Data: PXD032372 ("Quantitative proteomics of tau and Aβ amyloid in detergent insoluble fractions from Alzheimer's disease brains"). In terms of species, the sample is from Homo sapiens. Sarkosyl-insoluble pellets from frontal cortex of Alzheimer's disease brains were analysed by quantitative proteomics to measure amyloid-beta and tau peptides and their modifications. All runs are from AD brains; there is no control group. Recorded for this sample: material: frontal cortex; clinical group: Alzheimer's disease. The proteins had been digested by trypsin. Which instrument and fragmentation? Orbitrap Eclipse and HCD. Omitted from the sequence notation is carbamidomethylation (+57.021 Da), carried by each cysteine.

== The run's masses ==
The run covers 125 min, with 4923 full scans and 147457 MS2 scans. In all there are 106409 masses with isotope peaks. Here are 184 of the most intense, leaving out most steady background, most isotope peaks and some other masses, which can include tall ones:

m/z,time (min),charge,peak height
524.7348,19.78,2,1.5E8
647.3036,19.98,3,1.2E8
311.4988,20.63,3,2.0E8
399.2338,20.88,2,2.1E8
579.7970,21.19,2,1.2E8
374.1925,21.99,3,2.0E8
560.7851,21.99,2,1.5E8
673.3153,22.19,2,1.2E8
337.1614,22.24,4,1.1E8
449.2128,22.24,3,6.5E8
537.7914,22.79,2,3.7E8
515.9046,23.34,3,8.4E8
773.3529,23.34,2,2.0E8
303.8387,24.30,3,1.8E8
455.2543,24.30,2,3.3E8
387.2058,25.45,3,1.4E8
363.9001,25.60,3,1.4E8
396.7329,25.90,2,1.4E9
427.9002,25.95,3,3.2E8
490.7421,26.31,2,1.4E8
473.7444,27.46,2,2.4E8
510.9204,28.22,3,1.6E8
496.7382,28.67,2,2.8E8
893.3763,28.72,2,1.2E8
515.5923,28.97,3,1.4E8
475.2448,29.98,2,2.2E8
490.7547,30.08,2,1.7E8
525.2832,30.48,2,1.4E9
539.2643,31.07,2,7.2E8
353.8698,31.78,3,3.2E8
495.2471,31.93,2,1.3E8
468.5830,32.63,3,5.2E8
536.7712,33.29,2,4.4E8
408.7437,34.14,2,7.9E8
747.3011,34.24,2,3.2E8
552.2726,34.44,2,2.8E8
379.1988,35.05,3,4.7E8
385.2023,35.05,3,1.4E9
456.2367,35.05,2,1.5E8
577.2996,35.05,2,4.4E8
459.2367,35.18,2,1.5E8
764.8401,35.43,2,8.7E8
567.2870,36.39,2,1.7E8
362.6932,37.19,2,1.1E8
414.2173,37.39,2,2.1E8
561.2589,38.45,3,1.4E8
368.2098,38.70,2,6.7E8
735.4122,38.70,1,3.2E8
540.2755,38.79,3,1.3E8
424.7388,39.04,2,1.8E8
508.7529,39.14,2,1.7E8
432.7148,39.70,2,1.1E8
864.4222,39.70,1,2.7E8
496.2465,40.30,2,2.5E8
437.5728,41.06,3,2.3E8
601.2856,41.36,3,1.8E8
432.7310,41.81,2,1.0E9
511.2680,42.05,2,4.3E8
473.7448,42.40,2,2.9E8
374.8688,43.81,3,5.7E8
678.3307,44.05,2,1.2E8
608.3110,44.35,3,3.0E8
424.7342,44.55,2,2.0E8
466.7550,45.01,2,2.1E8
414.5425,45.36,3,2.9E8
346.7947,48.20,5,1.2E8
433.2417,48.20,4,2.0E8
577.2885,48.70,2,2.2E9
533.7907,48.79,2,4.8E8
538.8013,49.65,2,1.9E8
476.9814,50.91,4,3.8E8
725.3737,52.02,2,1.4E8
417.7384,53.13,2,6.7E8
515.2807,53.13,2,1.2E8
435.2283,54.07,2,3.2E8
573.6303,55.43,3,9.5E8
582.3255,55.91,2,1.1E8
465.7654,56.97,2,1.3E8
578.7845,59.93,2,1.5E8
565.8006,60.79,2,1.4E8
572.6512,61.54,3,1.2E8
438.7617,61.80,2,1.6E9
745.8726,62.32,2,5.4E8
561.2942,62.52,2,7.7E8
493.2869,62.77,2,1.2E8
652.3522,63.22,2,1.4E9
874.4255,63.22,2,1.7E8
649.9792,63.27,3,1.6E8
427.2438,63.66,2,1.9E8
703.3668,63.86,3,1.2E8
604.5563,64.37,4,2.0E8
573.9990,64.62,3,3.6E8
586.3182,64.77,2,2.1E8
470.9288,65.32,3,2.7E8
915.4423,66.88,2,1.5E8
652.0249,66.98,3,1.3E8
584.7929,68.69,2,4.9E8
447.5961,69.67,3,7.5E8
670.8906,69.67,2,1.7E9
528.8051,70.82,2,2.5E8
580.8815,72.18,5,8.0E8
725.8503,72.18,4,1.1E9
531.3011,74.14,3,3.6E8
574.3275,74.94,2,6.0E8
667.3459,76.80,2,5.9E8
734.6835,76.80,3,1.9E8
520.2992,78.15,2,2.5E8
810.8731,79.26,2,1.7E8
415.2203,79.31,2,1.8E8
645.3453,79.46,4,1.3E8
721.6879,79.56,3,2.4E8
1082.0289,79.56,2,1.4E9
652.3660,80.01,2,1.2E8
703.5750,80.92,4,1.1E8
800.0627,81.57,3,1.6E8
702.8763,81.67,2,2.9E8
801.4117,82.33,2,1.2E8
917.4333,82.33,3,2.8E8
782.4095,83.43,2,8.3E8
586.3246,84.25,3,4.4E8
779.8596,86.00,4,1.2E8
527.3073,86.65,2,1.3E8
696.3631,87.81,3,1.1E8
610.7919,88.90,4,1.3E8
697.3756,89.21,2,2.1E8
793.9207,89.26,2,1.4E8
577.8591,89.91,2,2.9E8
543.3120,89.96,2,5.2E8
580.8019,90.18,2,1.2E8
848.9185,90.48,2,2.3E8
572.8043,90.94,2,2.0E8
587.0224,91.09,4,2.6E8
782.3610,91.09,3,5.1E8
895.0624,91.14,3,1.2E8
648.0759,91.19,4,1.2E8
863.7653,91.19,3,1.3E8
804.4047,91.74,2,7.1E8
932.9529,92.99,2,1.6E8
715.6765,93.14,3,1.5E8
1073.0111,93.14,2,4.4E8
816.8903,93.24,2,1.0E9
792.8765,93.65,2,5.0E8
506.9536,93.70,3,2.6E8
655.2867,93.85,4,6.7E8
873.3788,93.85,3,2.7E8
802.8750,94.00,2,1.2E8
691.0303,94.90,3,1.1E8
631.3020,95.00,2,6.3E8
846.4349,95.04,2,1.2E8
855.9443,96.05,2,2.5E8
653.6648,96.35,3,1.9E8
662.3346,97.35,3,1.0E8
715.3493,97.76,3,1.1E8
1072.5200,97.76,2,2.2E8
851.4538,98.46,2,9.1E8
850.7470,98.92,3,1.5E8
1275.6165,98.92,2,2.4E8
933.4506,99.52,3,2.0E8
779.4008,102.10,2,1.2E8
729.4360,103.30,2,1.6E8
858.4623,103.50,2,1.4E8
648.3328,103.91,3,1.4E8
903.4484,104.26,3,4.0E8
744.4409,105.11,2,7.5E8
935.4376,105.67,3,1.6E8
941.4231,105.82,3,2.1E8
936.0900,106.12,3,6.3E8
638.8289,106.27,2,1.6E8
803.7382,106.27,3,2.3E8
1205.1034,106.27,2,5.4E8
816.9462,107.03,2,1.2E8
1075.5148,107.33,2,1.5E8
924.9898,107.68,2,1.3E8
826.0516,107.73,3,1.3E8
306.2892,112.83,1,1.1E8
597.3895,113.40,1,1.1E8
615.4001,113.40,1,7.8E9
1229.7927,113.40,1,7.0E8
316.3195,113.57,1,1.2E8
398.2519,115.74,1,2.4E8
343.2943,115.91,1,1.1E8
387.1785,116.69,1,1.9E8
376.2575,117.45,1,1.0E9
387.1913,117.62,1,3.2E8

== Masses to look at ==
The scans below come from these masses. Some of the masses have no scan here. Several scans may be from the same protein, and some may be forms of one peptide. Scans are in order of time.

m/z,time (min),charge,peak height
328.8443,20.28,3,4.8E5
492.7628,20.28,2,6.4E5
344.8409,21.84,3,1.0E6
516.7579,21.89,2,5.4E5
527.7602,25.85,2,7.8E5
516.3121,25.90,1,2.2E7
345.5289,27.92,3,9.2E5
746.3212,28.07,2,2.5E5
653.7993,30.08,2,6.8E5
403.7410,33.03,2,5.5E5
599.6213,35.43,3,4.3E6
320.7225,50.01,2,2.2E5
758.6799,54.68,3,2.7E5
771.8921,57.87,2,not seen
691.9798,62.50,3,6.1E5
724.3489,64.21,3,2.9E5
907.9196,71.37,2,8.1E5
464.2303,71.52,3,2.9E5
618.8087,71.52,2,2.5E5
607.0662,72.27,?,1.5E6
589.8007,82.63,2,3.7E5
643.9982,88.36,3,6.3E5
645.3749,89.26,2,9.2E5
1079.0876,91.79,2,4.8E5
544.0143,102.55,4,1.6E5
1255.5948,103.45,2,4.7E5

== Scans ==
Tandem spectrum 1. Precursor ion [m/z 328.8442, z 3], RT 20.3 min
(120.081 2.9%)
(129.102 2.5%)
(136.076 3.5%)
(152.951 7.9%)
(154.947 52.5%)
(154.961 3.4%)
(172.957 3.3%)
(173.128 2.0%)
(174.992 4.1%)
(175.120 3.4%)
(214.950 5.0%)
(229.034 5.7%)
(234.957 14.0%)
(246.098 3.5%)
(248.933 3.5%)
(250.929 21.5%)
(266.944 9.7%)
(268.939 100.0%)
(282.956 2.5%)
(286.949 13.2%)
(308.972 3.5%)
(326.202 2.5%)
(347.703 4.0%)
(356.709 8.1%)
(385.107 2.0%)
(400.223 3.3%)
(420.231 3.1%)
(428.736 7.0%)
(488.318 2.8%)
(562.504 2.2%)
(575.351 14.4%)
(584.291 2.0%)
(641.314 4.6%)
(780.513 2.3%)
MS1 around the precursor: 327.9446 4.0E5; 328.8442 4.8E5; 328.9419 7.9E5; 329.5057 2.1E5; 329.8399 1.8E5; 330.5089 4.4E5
Possible sequences:
1) GAGSHSLTVR - probable
Explained peaks: 175.12 -> y1, 488.32 -> y4, 575.35 -> y5, 356.71 -> y6(2+), 400.22 -> y7(2+), 428.74 -> y8(2+), 347.70 -> y6-18(2+)

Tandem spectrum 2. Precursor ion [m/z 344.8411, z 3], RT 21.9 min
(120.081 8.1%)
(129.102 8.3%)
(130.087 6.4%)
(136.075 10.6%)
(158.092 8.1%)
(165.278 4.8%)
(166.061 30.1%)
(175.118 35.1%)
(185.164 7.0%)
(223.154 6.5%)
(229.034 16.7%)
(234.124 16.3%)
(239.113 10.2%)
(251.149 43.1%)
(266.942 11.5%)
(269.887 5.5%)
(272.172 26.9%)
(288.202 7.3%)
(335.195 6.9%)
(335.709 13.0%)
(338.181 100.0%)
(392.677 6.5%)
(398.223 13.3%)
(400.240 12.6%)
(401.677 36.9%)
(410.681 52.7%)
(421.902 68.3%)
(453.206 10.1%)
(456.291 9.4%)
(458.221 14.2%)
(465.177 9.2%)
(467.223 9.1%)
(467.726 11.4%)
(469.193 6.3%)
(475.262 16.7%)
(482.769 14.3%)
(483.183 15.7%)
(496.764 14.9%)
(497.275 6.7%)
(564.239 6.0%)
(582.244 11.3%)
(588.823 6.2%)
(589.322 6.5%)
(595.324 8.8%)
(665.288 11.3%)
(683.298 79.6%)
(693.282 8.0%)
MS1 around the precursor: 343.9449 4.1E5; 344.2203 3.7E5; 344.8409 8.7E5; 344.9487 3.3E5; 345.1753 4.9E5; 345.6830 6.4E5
Possible sequences:
1) VIHTEDYR - secure
Explained peaks: 175.12 -> y1, 338.18 -> y2, 453.21 -> y3, 582.24 -> y4, 683.30 -> y5, 410.68 -> y6(2+), 467.22 -> y7(2+), 158.09 -> y1-17, 564.24 -> y4-18, 665.29 -> y5-18, 401.68 -> y6-18(2+), 458.22 -> y7-18(2+), 185.16 -> a2, 223.15 -> int(IH-28), 239.11 -> int(HT), 251.15 -> int(IH), 483.18 -> int(HTED), 136.08 -> imm(Y)

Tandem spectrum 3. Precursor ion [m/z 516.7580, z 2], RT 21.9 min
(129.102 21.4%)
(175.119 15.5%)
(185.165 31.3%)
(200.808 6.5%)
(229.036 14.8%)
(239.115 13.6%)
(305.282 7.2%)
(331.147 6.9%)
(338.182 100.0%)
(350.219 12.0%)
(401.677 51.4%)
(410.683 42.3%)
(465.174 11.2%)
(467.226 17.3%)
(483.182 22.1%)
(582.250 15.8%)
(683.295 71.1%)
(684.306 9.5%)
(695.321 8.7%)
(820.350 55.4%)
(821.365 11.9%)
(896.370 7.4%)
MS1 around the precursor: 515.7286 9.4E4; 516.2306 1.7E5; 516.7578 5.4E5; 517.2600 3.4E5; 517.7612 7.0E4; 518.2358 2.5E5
Same neutral mass as scan 2, in a different charge state and at about the same time. Shared peaks include scan 2's y1, y2, y4, y5, y6(2+) and y7(2+).
Possible sequences:
1) VIHTEDYR - secure
Explained peaks: 175.12 -> y1, 338.18 -> y2, 582.25 -> y4, 683.30 -> y5, 820.35 -> y6, 410.68 -> y6(2+), 467.23 -> y7(2+), 350.22 -> b3, 401.68 -> y6-18(2+), 185.17 -> a2, 239.12 -> int(HT), 483.18 -> int(HTED)

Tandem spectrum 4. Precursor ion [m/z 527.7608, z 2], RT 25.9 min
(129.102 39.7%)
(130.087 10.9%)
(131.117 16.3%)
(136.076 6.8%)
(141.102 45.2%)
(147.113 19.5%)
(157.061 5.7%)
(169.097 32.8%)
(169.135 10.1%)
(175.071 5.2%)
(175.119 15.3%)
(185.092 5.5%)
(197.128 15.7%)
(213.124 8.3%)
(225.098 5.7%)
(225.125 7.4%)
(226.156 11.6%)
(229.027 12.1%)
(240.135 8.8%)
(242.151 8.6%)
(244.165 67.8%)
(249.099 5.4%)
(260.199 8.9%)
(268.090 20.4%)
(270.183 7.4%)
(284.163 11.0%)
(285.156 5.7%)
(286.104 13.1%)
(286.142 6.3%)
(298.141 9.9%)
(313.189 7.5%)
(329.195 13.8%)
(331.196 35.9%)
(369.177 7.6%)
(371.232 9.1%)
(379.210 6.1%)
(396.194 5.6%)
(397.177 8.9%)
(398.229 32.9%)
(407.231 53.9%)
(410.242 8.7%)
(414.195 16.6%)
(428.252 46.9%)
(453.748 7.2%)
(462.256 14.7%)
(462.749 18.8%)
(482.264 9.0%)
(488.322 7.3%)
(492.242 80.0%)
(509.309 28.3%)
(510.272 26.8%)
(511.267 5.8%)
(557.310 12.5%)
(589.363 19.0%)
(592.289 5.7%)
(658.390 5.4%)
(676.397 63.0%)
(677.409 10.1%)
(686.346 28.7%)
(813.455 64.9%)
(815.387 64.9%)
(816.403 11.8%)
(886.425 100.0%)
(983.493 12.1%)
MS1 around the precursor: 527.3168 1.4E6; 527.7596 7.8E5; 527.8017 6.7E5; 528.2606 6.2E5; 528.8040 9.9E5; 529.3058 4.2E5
Possible sequences:
1) APAEEEVGPR - secure
Explained peaks: 175.12 -> y1, 329.20 -> y3, 557.31 -> y5, 686.35 -> y6, 815.39 -> y7, 886.43 -> y8, 492.24 -> y9(2+), 169.10 -> b2, 240.14 -> b3, 369.18 -> b4, 141.10 -> a2, 286.14 -> int(EVG), 298.14 -> int(PAE)
Probable second peptide in the scan: LQHSTSILR (2+, m/z 527.80): 242.15 -> b2, 379.21 -> b3, 488.32 -> y4, 589.36 -> y5, 676.40 -> y6, 813.46 -> y7

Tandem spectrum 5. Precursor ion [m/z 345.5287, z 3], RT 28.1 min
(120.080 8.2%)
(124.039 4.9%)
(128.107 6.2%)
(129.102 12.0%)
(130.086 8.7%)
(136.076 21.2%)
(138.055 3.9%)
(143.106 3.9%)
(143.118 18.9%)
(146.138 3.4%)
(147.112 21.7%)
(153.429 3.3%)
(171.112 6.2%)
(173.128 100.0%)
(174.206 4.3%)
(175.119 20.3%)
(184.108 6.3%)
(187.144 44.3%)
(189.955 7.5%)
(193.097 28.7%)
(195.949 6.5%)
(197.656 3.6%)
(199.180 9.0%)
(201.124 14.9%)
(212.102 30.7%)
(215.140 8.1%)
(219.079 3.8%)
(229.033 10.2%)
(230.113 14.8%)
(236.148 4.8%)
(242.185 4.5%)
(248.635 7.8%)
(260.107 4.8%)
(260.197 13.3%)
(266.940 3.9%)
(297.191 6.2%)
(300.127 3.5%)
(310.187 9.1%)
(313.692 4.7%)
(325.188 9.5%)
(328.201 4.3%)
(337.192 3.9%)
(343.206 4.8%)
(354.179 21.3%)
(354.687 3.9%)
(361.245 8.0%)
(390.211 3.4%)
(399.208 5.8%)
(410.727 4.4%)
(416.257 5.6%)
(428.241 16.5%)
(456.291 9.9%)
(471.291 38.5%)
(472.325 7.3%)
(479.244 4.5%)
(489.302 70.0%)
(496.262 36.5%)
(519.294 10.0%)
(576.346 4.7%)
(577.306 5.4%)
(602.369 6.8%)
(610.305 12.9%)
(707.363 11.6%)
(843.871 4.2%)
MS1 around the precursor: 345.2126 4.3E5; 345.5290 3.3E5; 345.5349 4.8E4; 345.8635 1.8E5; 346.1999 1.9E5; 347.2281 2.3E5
Possible sequences:
1) TILPNPHSR - secure
Explained peaks: 175.12 -> y1, 399.21 -> y3, 496.26 -> y4, 248.64 -> y4(2+), 610.31 -> y5, 707.36 -> y6, 354.18 -> y6(2+), 410.73 -> y7(2+), 215.14 -> b2, 479.24 -> y4-17, 187.14 -> a2, 325.19 -> int(LPN)

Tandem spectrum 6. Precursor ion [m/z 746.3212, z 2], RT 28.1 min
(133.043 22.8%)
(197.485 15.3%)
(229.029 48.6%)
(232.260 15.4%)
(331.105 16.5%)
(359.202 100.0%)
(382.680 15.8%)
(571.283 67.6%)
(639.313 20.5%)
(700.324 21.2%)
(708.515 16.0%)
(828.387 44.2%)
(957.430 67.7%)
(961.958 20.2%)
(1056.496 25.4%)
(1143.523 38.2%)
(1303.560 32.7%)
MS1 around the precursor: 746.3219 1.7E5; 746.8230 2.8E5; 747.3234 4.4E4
Possible sequences:
1) STCSVEQEPDPSR - secure
Explained peaks: 359.20 -> y3, 571.28 -> y5, 700.32 -> y6, 828.39 -> y7, 957.43 -> y8, 1056.50 -> y9, 1143.52 -> y10, 1303.56 -> y11, 331.11 -> b3-18, 133.04 -> imm(C(cam))

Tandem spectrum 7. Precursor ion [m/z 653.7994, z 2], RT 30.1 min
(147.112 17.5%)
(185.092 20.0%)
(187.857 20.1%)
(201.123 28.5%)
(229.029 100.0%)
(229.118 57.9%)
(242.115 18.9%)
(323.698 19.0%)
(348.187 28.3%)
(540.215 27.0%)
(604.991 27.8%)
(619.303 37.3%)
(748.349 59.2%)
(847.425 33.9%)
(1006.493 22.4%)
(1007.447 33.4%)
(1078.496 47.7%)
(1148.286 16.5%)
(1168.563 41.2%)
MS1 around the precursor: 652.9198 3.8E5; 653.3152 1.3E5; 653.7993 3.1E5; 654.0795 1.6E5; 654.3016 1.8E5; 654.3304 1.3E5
Possible sequences:
1) VEACVEGDVNSK - secure
Explained peaks: 147.11 -> y1, 348.19 -> y3, 619.30 -> y6, 748.35 -> y7, 847.43 -> y8, 1007.45 -> y9, 1078.50 -> y10, 229.12 -> b2, 201.12 -> a2

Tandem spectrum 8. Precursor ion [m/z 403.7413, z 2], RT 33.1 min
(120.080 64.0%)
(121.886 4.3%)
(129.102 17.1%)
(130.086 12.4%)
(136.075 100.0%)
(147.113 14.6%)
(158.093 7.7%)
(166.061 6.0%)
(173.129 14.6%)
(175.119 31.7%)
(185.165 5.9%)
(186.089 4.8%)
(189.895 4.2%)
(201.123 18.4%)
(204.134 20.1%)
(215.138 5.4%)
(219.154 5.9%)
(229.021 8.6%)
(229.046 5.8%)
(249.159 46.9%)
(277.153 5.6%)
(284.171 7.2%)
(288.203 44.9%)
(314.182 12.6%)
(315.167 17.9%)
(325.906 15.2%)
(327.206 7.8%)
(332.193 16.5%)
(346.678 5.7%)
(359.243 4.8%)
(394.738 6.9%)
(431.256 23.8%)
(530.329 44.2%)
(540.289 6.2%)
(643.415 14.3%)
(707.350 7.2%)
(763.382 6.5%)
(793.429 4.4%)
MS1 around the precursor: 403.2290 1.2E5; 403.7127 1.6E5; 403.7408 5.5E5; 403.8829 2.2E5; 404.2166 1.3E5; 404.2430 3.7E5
Possible sequences:
1) LYVGGLGK - uncertain
Explained peaks: 147.11 -> y1, 204.13 -> y2, 431.26 -> y5, 530.33 -> y6, 277.15 -> b2, 129.10 -> y1-18, 130.09 -> y1-17, 249.16 -> a2, 394.74 -> precursor-18(2+), 136.08 -> imm(Y)

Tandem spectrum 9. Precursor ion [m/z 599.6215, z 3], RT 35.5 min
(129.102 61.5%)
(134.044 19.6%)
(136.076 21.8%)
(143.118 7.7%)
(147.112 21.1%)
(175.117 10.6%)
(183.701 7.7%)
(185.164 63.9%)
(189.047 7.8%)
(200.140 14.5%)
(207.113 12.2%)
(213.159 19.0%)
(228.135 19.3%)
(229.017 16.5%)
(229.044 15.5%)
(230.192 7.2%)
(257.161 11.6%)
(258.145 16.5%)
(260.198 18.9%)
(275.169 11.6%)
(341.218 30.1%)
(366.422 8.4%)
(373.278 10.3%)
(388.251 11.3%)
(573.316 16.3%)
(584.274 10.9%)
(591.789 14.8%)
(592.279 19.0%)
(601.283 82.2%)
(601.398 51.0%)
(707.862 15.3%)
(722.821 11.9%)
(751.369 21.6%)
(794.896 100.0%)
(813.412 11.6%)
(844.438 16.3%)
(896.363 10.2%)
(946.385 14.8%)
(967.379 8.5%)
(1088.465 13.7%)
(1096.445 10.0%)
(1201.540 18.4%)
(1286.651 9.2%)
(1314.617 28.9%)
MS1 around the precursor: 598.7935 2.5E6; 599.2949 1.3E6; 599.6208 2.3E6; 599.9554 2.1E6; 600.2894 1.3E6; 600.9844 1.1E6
Possible sequences: unassigned

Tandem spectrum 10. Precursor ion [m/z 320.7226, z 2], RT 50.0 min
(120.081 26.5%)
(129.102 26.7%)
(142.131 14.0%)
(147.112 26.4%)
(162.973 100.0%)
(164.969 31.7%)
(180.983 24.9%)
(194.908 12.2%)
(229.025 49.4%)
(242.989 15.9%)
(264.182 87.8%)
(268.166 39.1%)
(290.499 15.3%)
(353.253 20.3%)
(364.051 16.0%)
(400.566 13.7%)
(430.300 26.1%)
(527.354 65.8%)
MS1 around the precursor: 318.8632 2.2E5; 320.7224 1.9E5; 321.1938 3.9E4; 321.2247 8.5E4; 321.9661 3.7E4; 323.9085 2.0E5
Possible sequences: none found

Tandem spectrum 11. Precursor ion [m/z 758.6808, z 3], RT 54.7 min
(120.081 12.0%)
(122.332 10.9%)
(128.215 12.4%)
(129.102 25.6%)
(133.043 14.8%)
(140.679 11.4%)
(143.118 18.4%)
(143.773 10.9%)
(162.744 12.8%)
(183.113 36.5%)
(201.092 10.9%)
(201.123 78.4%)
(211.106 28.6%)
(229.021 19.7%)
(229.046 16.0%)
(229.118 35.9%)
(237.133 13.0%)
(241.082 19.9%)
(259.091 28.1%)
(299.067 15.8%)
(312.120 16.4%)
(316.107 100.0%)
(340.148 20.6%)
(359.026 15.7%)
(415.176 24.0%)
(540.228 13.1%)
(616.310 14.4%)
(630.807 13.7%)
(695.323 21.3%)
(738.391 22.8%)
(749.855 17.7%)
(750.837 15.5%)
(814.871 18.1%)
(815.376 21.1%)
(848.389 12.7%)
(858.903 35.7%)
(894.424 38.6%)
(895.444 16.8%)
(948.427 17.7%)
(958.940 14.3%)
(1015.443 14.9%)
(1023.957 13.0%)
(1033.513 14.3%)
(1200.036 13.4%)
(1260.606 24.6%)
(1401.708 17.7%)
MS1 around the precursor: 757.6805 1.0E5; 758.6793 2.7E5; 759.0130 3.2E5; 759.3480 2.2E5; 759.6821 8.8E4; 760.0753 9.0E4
Possible sequences:
1) EVEEAAQQEGPHCAPIIVHC - probable
Explained peaks: 316.11 -> y2, 415.18 -> y3, 738.39 -> y6, 1260.61 -> y11, 630.81 -> y11(2+), 695.32 -> y12(2+), 858.90 -> y15(2+), 894.42 -> y16(2+), 958.94 -> y17(2+), 229.12 -> b2, 750.84 -> y13-17(2+), 814.87 -> y14-17(2+), 211.11 -> b2-18, 340.15 -> b3-18, 540.23 -> b5-18, 201.12 -> a2, 237.13 -> int(VH), 241.08 -> int(EE-18), 259.09 -> int(EE), 133.04 -> imm(C(cam)), 815.38 -> y14-17(2+) M+1

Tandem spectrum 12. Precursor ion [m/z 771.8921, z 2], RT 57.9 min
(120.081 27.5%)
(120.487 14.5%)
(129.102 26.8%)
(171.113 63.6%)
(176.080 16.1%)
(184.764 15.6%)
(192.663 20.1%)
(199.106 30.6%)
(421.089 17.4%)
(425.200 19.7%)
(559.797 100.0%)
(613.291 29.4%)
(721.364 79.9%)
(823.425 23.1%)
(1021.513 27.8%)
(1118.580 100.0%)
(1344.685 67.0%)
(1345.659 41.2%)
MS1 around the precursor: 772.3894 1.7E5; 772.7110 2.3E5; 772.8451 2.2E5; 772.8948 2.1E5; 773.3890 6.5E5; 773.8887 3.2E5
Possible sequences:
1) TPPEPPTPLPPEDR - probable
Explained peaks: 613.29 -> y5, 823.43 -> y7, 1021.51 -> y9, 1118.58 -> y10, 559.80 -> y10(2+), 1344.69 -> y12, 721.36 -> y13(2+), 199.11 -> b2, 425.20 -> b4, 171.11 -> a2

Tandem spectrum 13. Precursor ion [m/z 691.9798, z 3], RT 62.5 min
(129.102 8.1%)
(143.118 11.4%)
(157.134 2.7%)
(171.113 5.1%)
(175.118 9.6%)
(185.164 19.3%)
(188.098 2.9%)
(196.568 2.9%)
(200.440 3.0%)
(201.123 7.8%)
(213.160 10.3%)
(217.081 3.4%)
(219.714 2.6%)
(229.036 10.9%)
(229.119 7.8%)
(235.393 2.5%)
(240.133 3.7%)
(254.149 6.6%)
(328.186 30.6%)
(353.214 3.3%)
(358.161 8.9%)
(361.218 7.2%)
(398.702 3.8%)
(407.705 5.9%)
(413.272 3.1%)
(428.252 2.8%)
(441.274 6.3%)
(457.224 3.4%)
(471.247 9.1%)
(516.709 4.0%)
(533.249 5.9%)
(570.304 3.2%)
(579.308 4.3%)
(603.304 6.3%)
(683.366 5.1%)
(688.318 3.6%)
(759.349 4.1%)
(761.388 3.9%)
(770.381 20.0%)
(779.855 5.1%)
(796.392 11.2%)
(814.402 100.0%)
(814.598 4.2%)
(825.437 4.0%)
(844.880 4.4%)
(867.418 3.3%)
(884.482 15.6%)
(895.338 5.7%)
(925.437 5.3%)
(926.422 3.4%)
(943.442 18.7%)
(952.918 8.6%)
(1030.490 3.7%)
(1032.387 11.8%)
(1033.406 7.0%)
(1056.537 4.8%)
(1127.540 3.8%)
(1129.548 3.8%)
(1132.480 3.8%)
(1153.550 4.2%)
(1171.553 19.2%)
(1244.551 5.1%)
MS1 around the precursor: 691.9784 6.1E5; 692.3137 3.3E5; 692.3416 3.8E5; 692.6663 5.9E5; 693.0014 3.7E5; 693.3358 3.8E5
Possible sequences:
1) AVSEEGASVLVHCSDGWDR - probable
Explained peaks: 175.12 -> y1, 533.25 -> y4, 895.34 -> y7, 1032.39 -> y8, 516.71 -> y8(2+), 1244.55 -> y10, 779.86 -> y14(2+), 171.11 -> b2, 240.13 -> b3-18, 143.12 -> a2

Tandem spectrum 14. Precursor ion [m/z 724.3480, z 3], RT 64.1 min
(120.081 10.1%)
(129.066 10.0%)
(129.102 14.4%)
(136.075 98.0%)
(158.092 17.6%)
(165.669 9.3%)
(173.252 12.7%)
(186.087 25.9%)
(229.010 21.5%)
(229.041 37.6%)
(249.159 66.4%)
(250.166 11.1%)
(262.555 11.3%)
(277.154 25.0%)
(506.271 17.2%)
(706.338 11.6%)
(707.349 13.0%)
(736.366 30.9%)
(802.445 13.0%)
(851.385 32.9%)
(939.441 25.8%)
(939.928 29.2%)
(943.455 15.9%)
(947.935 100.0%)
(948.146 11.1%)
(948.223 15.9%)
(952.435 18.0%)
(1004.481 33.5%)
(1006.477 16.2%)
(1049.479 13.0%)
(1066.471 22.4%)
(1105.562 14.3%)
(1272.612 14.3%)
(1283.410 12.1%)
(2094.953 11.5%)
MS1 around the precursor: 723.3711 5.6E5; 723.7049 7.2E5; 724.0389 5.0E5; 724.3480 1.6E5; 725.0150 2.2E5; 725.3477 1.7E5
Possible sequences:
1) YLSEDRELVNTDTESFPR - probable
Explained peaks: 506.27 -> y4, 736.37 -> y6, 851.39 -> y7, 952.44 -> y8, 1066.47 -> y9, 947.94 -> y16(2+), 1004.48 -> y17(2+), 277.15 -> b2, 1006.48 -> b8, 1105.56 -> b9, 158.09 -> y1-17, 939.44 -> y16-17(2+), 249.16 -> a2, 120.08 -> imm(F), 136.08 -> imm(Y)

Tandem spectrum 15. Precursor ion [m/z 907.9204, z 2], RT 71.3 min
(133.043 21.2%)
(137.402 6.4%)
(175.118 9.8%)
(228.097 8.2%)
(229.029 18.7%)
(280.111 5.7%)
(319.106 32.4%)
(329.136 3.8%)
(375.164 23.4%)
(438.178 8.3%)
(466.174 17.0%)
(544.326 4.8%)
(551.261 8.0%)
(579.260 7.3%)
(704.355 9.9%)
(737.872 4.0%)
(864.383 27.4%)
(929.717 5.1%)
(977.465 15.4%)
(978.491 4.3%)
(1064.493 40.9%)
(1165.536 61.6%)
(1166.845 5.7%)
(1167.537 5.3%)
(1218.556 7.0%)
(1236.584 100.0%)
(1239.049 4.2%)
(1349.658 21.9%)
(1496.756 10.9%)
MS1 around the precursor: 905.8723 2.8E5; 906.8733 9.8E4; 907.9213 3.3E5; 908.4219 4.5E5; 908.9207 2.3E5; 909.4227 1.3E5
Possible sequences:
1) TGCFIATSICCQQLR - secure
Explained peaks: 175.12 -> y1, 544.33 -> y4, 704.36 -> y5, 864.38 -> y6, 977.47 -> y7, 1064.49 -> y8, 1165.54 -> y9, 1236.58 -> y10, 1349.66 -> y11, 1496.76 -> y12, 319.11 -> b3, 466.17 -> b4, 579.26 -> b5, 1218.56 -> y10-18, 438.18 -> a4, 551.26 -> a5, 133.04 -> imm(C(cam))

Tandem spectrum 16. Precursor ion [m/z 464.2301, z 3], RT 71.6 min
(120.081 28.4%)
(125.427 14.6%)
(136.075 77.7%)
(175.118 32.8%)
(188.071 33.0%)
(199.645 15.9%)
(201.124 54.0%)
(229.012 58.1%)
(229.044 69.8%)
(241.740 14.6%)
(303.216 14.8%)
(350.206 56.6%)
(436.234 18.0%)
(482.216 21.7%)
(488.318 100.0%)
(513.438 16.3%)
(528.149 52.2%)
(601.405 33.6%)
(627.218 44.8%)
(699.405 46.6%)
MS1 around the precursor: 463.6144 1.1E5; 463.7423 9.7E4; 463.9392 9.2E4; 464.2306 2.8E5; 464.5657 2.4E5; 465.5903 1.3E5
Possible sequences:
1) DCHDVYISLIR - secure
Explained peaks: 175.12 -> y1, 488.32 -> y4, 601.41 -> y5, 528.15 -> b4, 627.22 -> b5, 201.12 -> int(IS), 136.08 -> imm(Y)

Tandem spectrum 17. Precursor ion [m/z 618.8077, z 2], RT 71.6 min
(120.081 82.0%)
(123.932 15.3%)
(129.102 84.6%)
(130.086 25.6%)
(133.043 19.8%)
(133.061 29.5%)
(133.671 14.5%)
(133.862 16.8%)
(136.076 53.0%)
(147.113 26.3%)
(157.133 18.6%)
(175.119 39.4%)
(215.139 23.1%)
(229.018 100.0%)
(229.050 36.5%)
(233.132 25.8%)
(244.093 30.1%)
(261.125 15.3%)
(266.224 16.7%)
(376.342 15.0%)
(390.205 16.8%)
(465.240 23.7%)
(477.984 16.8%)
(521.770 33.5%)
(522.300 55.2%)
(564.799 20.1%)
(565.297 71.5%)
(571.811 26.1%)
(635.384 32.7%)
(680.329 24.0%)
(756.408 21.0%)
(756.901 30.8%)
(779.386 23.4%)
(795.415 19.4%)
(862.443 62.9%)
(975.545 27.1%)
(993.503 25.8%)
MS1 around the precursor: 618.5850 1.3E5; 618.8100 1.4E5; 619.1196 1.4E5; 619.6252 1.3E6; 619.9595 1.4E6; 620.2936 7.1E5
Possible sequences:
1) DQTIVDPFSSK - favoured
Explained peaks: 147.11 -> y1, 565.30 -> y5, 680.33 -> y6, 779.39 -> y7, 390.21 -> y7(2+), 244.09 -> b2, 129.10 -> y1-18, 130.09 -> y1-17, 120.08 -> imm(F)

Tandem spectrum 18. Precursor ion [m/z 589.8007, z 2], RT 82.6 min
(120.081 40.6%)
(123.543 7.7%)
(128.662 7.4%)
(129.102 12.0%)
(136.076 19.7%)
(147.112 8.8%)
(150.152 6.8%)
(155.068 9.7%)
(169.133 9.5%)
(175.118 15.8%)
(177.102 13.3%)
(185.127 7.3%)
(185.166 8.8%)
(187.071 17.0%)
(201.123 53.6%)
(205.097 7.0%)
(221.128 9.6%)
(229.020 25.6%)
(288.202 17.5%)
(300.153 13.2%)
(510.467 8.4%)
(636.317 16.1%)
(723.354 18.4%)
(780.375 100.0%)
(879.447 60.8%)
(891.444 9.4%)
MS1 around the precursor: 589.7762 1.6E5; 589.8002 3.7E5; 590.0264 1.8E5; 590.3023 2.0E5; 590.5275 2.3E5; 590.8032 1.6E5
Possible sequences:
1) EGIVGSWFGAR - secure
Explained peaks: 175.12 -> y1, 636.32 -> y5, 723.35 -> y6, 780.38 -> y7, 879.45 -> y8, 187.07 -> b2, 300.15 -> b3, 177.10 -> int(FG-28), 205.10 -> int(FG), 120.08 -> imm(F)

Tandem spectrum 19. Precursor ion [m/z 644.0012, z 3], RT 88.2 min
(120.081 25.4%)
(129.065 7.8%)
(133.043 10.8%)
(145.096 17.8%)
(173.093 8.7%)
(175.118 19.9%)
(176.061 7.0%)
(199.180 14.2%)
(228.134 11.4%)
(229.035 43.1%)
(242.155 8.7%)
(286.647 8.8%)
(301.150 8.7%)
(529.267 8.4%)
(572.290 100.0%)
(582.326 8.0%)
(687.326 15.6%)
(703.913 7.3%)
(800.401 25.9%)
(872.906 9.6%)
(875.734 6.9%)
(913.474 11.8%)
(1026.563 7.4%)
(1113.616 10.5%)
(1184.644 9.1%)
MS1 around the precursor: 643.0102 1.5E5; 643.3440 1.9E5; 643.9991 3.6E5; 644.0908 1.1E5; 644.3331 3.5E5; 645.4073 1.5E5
Possible sequences:
1) TAQVCSVASLLLDPHYR - secure
Explained peaks: 175.12 -> y1, 572.29 -> y4, 286.65 -> y4(2+), 687.33 -> y5, 800.40 -> y6, 913.47 -> y7, 1026.56 -> y8, 1113.62 -> y9, 1184.64 -> y10, 173.09 -> b2, 301.15 -> b3, 145.10 -> a2, 228.13 -> int(QV), 133.04 -> imm(C(cam))

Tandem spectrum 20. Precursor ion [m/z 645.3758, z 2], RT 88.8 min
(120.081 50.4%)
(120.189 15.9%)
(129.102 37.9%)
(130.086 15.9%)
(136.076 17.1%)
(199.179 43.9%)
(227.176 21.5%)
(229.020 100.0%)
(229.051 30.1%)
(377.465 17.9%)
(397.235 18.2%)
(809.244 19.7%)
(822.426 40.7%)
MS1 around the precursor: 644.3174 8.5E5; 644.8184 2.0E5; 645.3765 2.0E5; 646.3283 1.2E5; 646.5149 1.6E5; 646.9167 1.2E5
Possible sequences:
1) LLLQAIQSFEK - uncertain
Explained peaks: 822.43 -> y7, 227.18 -> b2, 129.10 -> y1-18, 130.09 -> y1-17, 199.18 -> a2, 120.08 -> imm(F)

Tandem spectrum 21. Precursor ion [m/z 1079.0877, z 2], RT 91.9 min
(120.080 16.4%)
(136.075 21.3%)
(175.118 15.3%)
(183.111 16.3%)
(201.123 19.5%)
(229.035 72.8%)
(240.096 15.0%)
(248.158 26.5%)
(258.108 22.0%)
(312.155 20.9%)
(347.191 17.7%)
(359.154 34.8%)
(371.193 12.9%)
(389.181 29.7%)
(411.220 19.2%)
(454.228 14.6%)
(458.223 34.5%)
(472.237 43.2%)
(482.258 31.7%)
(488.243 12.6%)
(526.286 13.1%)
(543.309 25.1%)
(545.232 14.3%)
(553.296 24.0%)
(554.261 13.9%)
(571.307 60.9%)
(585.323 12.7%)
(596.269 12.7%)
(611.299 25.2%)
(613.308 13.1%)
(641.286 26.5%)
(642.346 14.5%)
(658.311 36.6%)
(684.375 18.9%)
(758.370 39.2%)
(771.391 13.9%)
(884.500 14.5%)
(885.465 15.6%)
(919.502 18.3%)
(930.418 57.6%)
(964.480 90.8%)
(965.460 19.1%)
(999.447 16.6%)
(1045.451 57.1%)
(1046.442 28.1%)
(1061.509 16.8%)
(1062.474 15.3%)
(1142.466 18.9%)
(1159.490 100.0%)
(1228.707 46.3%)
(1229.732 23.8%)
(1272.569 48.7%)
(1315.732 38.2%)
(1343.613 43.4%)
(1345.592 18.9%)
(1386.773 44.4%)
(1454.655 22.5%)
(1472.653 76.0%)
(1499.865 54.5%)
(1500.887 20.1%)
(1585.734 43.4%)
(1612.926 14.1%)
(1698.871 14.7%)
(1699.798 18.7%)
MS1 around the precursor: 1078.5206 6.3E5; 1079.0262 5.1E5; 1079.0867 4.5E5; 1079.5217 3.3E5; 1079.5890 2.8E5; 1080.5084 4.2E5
Possible sequences:
1) NSQTNIIASPLVSTDSVLVAK - probable
Explained peaks: 919.50 -> y9, 1228.71 -> y12, 1315.73 -> y13, 1386.77 -> y14, 1499.87 -> y15, 1612.93 -> y16, 545.23 -> b5, 658.31 -> b6, 771.39 -> b7, 201.12 -> y2-17, 641.29 -> b6-17

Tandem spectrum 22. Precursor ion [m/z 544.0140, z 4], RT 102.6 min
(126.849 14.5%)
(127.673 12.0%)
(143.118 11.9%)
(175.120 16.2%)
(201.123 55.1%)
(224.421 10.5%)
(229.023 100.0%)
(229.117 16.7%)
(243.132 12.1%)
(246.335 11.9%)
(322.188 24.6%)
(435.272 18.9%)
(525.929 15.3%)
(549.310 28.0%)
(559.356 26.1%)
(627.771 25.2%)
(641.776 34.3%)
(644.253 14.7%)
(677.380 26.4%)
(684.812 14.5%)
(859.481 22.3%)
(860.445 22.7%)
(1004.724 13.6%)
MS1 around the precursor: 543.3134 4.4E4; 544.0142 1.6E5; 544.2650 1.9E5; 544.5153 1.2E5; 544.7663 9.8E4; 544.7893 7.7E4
Possible sequences: not identified

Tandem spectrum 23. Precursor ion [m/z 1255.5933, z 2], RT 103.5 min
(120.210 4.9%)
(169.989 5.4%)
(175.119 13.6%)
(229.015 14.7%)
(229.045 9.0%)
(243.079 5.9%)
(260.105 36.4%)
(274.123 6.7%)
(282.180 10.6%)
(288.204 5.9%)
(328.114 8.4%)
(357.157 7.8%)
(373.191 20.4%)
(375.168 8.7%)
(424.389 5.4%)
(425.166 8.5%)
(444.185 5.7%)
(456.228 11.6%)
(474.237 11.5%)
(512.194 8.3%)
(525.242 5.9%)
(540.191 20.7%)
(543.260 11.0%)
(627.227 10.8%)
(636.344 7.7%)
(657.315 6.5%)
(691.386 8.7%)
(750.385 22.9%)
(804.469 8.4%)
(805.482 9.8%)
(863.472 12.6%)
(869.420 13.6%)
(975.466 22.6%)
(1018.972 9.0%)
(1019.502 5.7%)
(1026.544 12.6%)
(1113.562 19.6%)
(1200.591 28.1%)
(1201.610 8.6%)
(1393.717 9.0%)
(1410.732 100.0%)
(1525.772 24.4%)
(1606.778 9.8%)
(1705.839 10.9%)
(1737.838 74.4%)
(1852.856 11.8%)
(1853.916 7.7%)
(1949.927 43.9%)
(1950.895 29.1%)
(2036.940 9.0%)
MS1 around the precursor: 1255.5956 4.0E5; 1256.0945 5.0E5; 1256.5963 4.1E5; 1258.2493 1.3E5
Possible sequences:
1) VCLTSPDPDDPLSSYINANYIR - secure
Explained peaks: 175.12 -> y1, 288.20 -> y2, 636.34 -> y5, 750.39 -> y6, 863.47 -> y7, 1026.54 -> y8, 1113.56 -> y9, 1200.59 -> y10, 1410.73 -> y12, 1525.77 -> y13, 1737.84 -> y15, 869.42 -> y15(2+), 1852.86 -> y16, 1949.93 -> y17, 975.47 -> y17(2+), 2036.94 -> y18, 1018.97 -> y18(2+), 260.11 -> b2, 373.19 -> b3, 474.24 -> b4, 1393.72 -> y12-17, 456.23 -> b4-18, 543.26 -> b5-18, 274.12 -> int(CL), 328.11 -> int(DPD), 357.16 -> int(CLT-18), 375.17 -> int(CLT), 425.17 -> int(PDPD), 540.19 -> int(PDPDD)

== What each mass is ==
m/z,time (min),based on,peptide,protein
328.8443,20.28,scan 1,GAGSHSLTVR,PTPN5
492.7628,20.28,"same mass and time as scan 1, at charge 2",GAGSHSLTVR,PTPN5
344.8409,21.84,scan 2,VIHTEDYR,PTPN5
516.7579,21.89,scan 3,VIHTEDYR,PTPN5
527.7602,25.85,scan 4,APAEEEVGPR,CAMSAP3
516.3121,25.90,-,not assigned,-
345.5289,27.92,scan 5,TILPNPHSR,PTPN5
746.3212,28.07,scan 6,STCSVEQEPDPSR,GPRASP1
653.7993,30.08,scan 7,VEACVEGDVNSK,GPRASP1
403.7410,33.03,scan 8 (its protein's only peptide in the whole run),LYVGGLGK (uncertain),"CANT1, if the peptide is right (rests on one peptide)"
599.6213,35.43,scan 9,not assigned,-
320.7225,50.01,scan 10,not assigned,-
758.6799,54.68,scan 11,EVEEAAQQEGPHCAPIIVHC,PTPN5
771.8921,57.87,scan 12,TPPEPPTPLPPEDR,PTPN5
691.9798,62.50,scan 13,AVSEEGASVLVHCSDGWDR,MTMR7
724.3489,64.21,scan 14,YLSEDRELVNTDTESFPR,GPRASP1
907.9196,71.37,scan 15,TGCFIATSICCQQLR,PTPN5
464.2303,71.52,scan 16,DCHDVYISLIR,MTMR7
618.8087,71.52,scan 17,DQTIVDPFSSK (uncertain),"SMC3, if the peptide is right"
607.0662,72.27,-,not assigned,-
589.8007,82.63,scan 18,EGIVGSWFGAR,GPRASP1
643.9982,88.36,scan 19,TAQVCSVASLLLDPHYR,MTMR7
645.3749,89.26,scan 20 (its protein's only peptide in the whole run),LLLQAIQSFEK (uncertain),"IKBKB, if the peptide is right (rests on one peptide)"
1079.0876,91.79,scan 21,NSQTNIIASPLVSTDSVLVAK,GPRASP1
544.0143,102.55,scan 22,not assigned,-
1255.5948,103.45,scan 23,VCLTSPDPDDPLSSYINANYIR,PTPN5

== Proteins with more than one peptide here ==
- Scans 1, 2, 3, 5, 11, 12, 15 and 23: 7 peptides of Tyrosine-protein phosphatase non-receptor type 5 (PTPN5, P54829). These scans cover residues 76-85, 168-181, 330-360, 429-436, 477-496 and 503-517 of its 565 residues.
- Scans 6, 7, 14, 18 and 21: 5 peptides of G-protein coupled receptor-associated sorting protein 1 (GPRASP1, Q5JY77). These scans cover residues 111-131, 134-151, 621-632, 808-818 and 1028-1040 of its 1395 residues.
- Scans 13, 16 and 19: 3 peptides of Phosphatidylinositol-3-phosphate phosphatase MTMR7 (MTMR7, Q9Y216). These scans cover residues 89-99 and 326-361 of its 660 residues.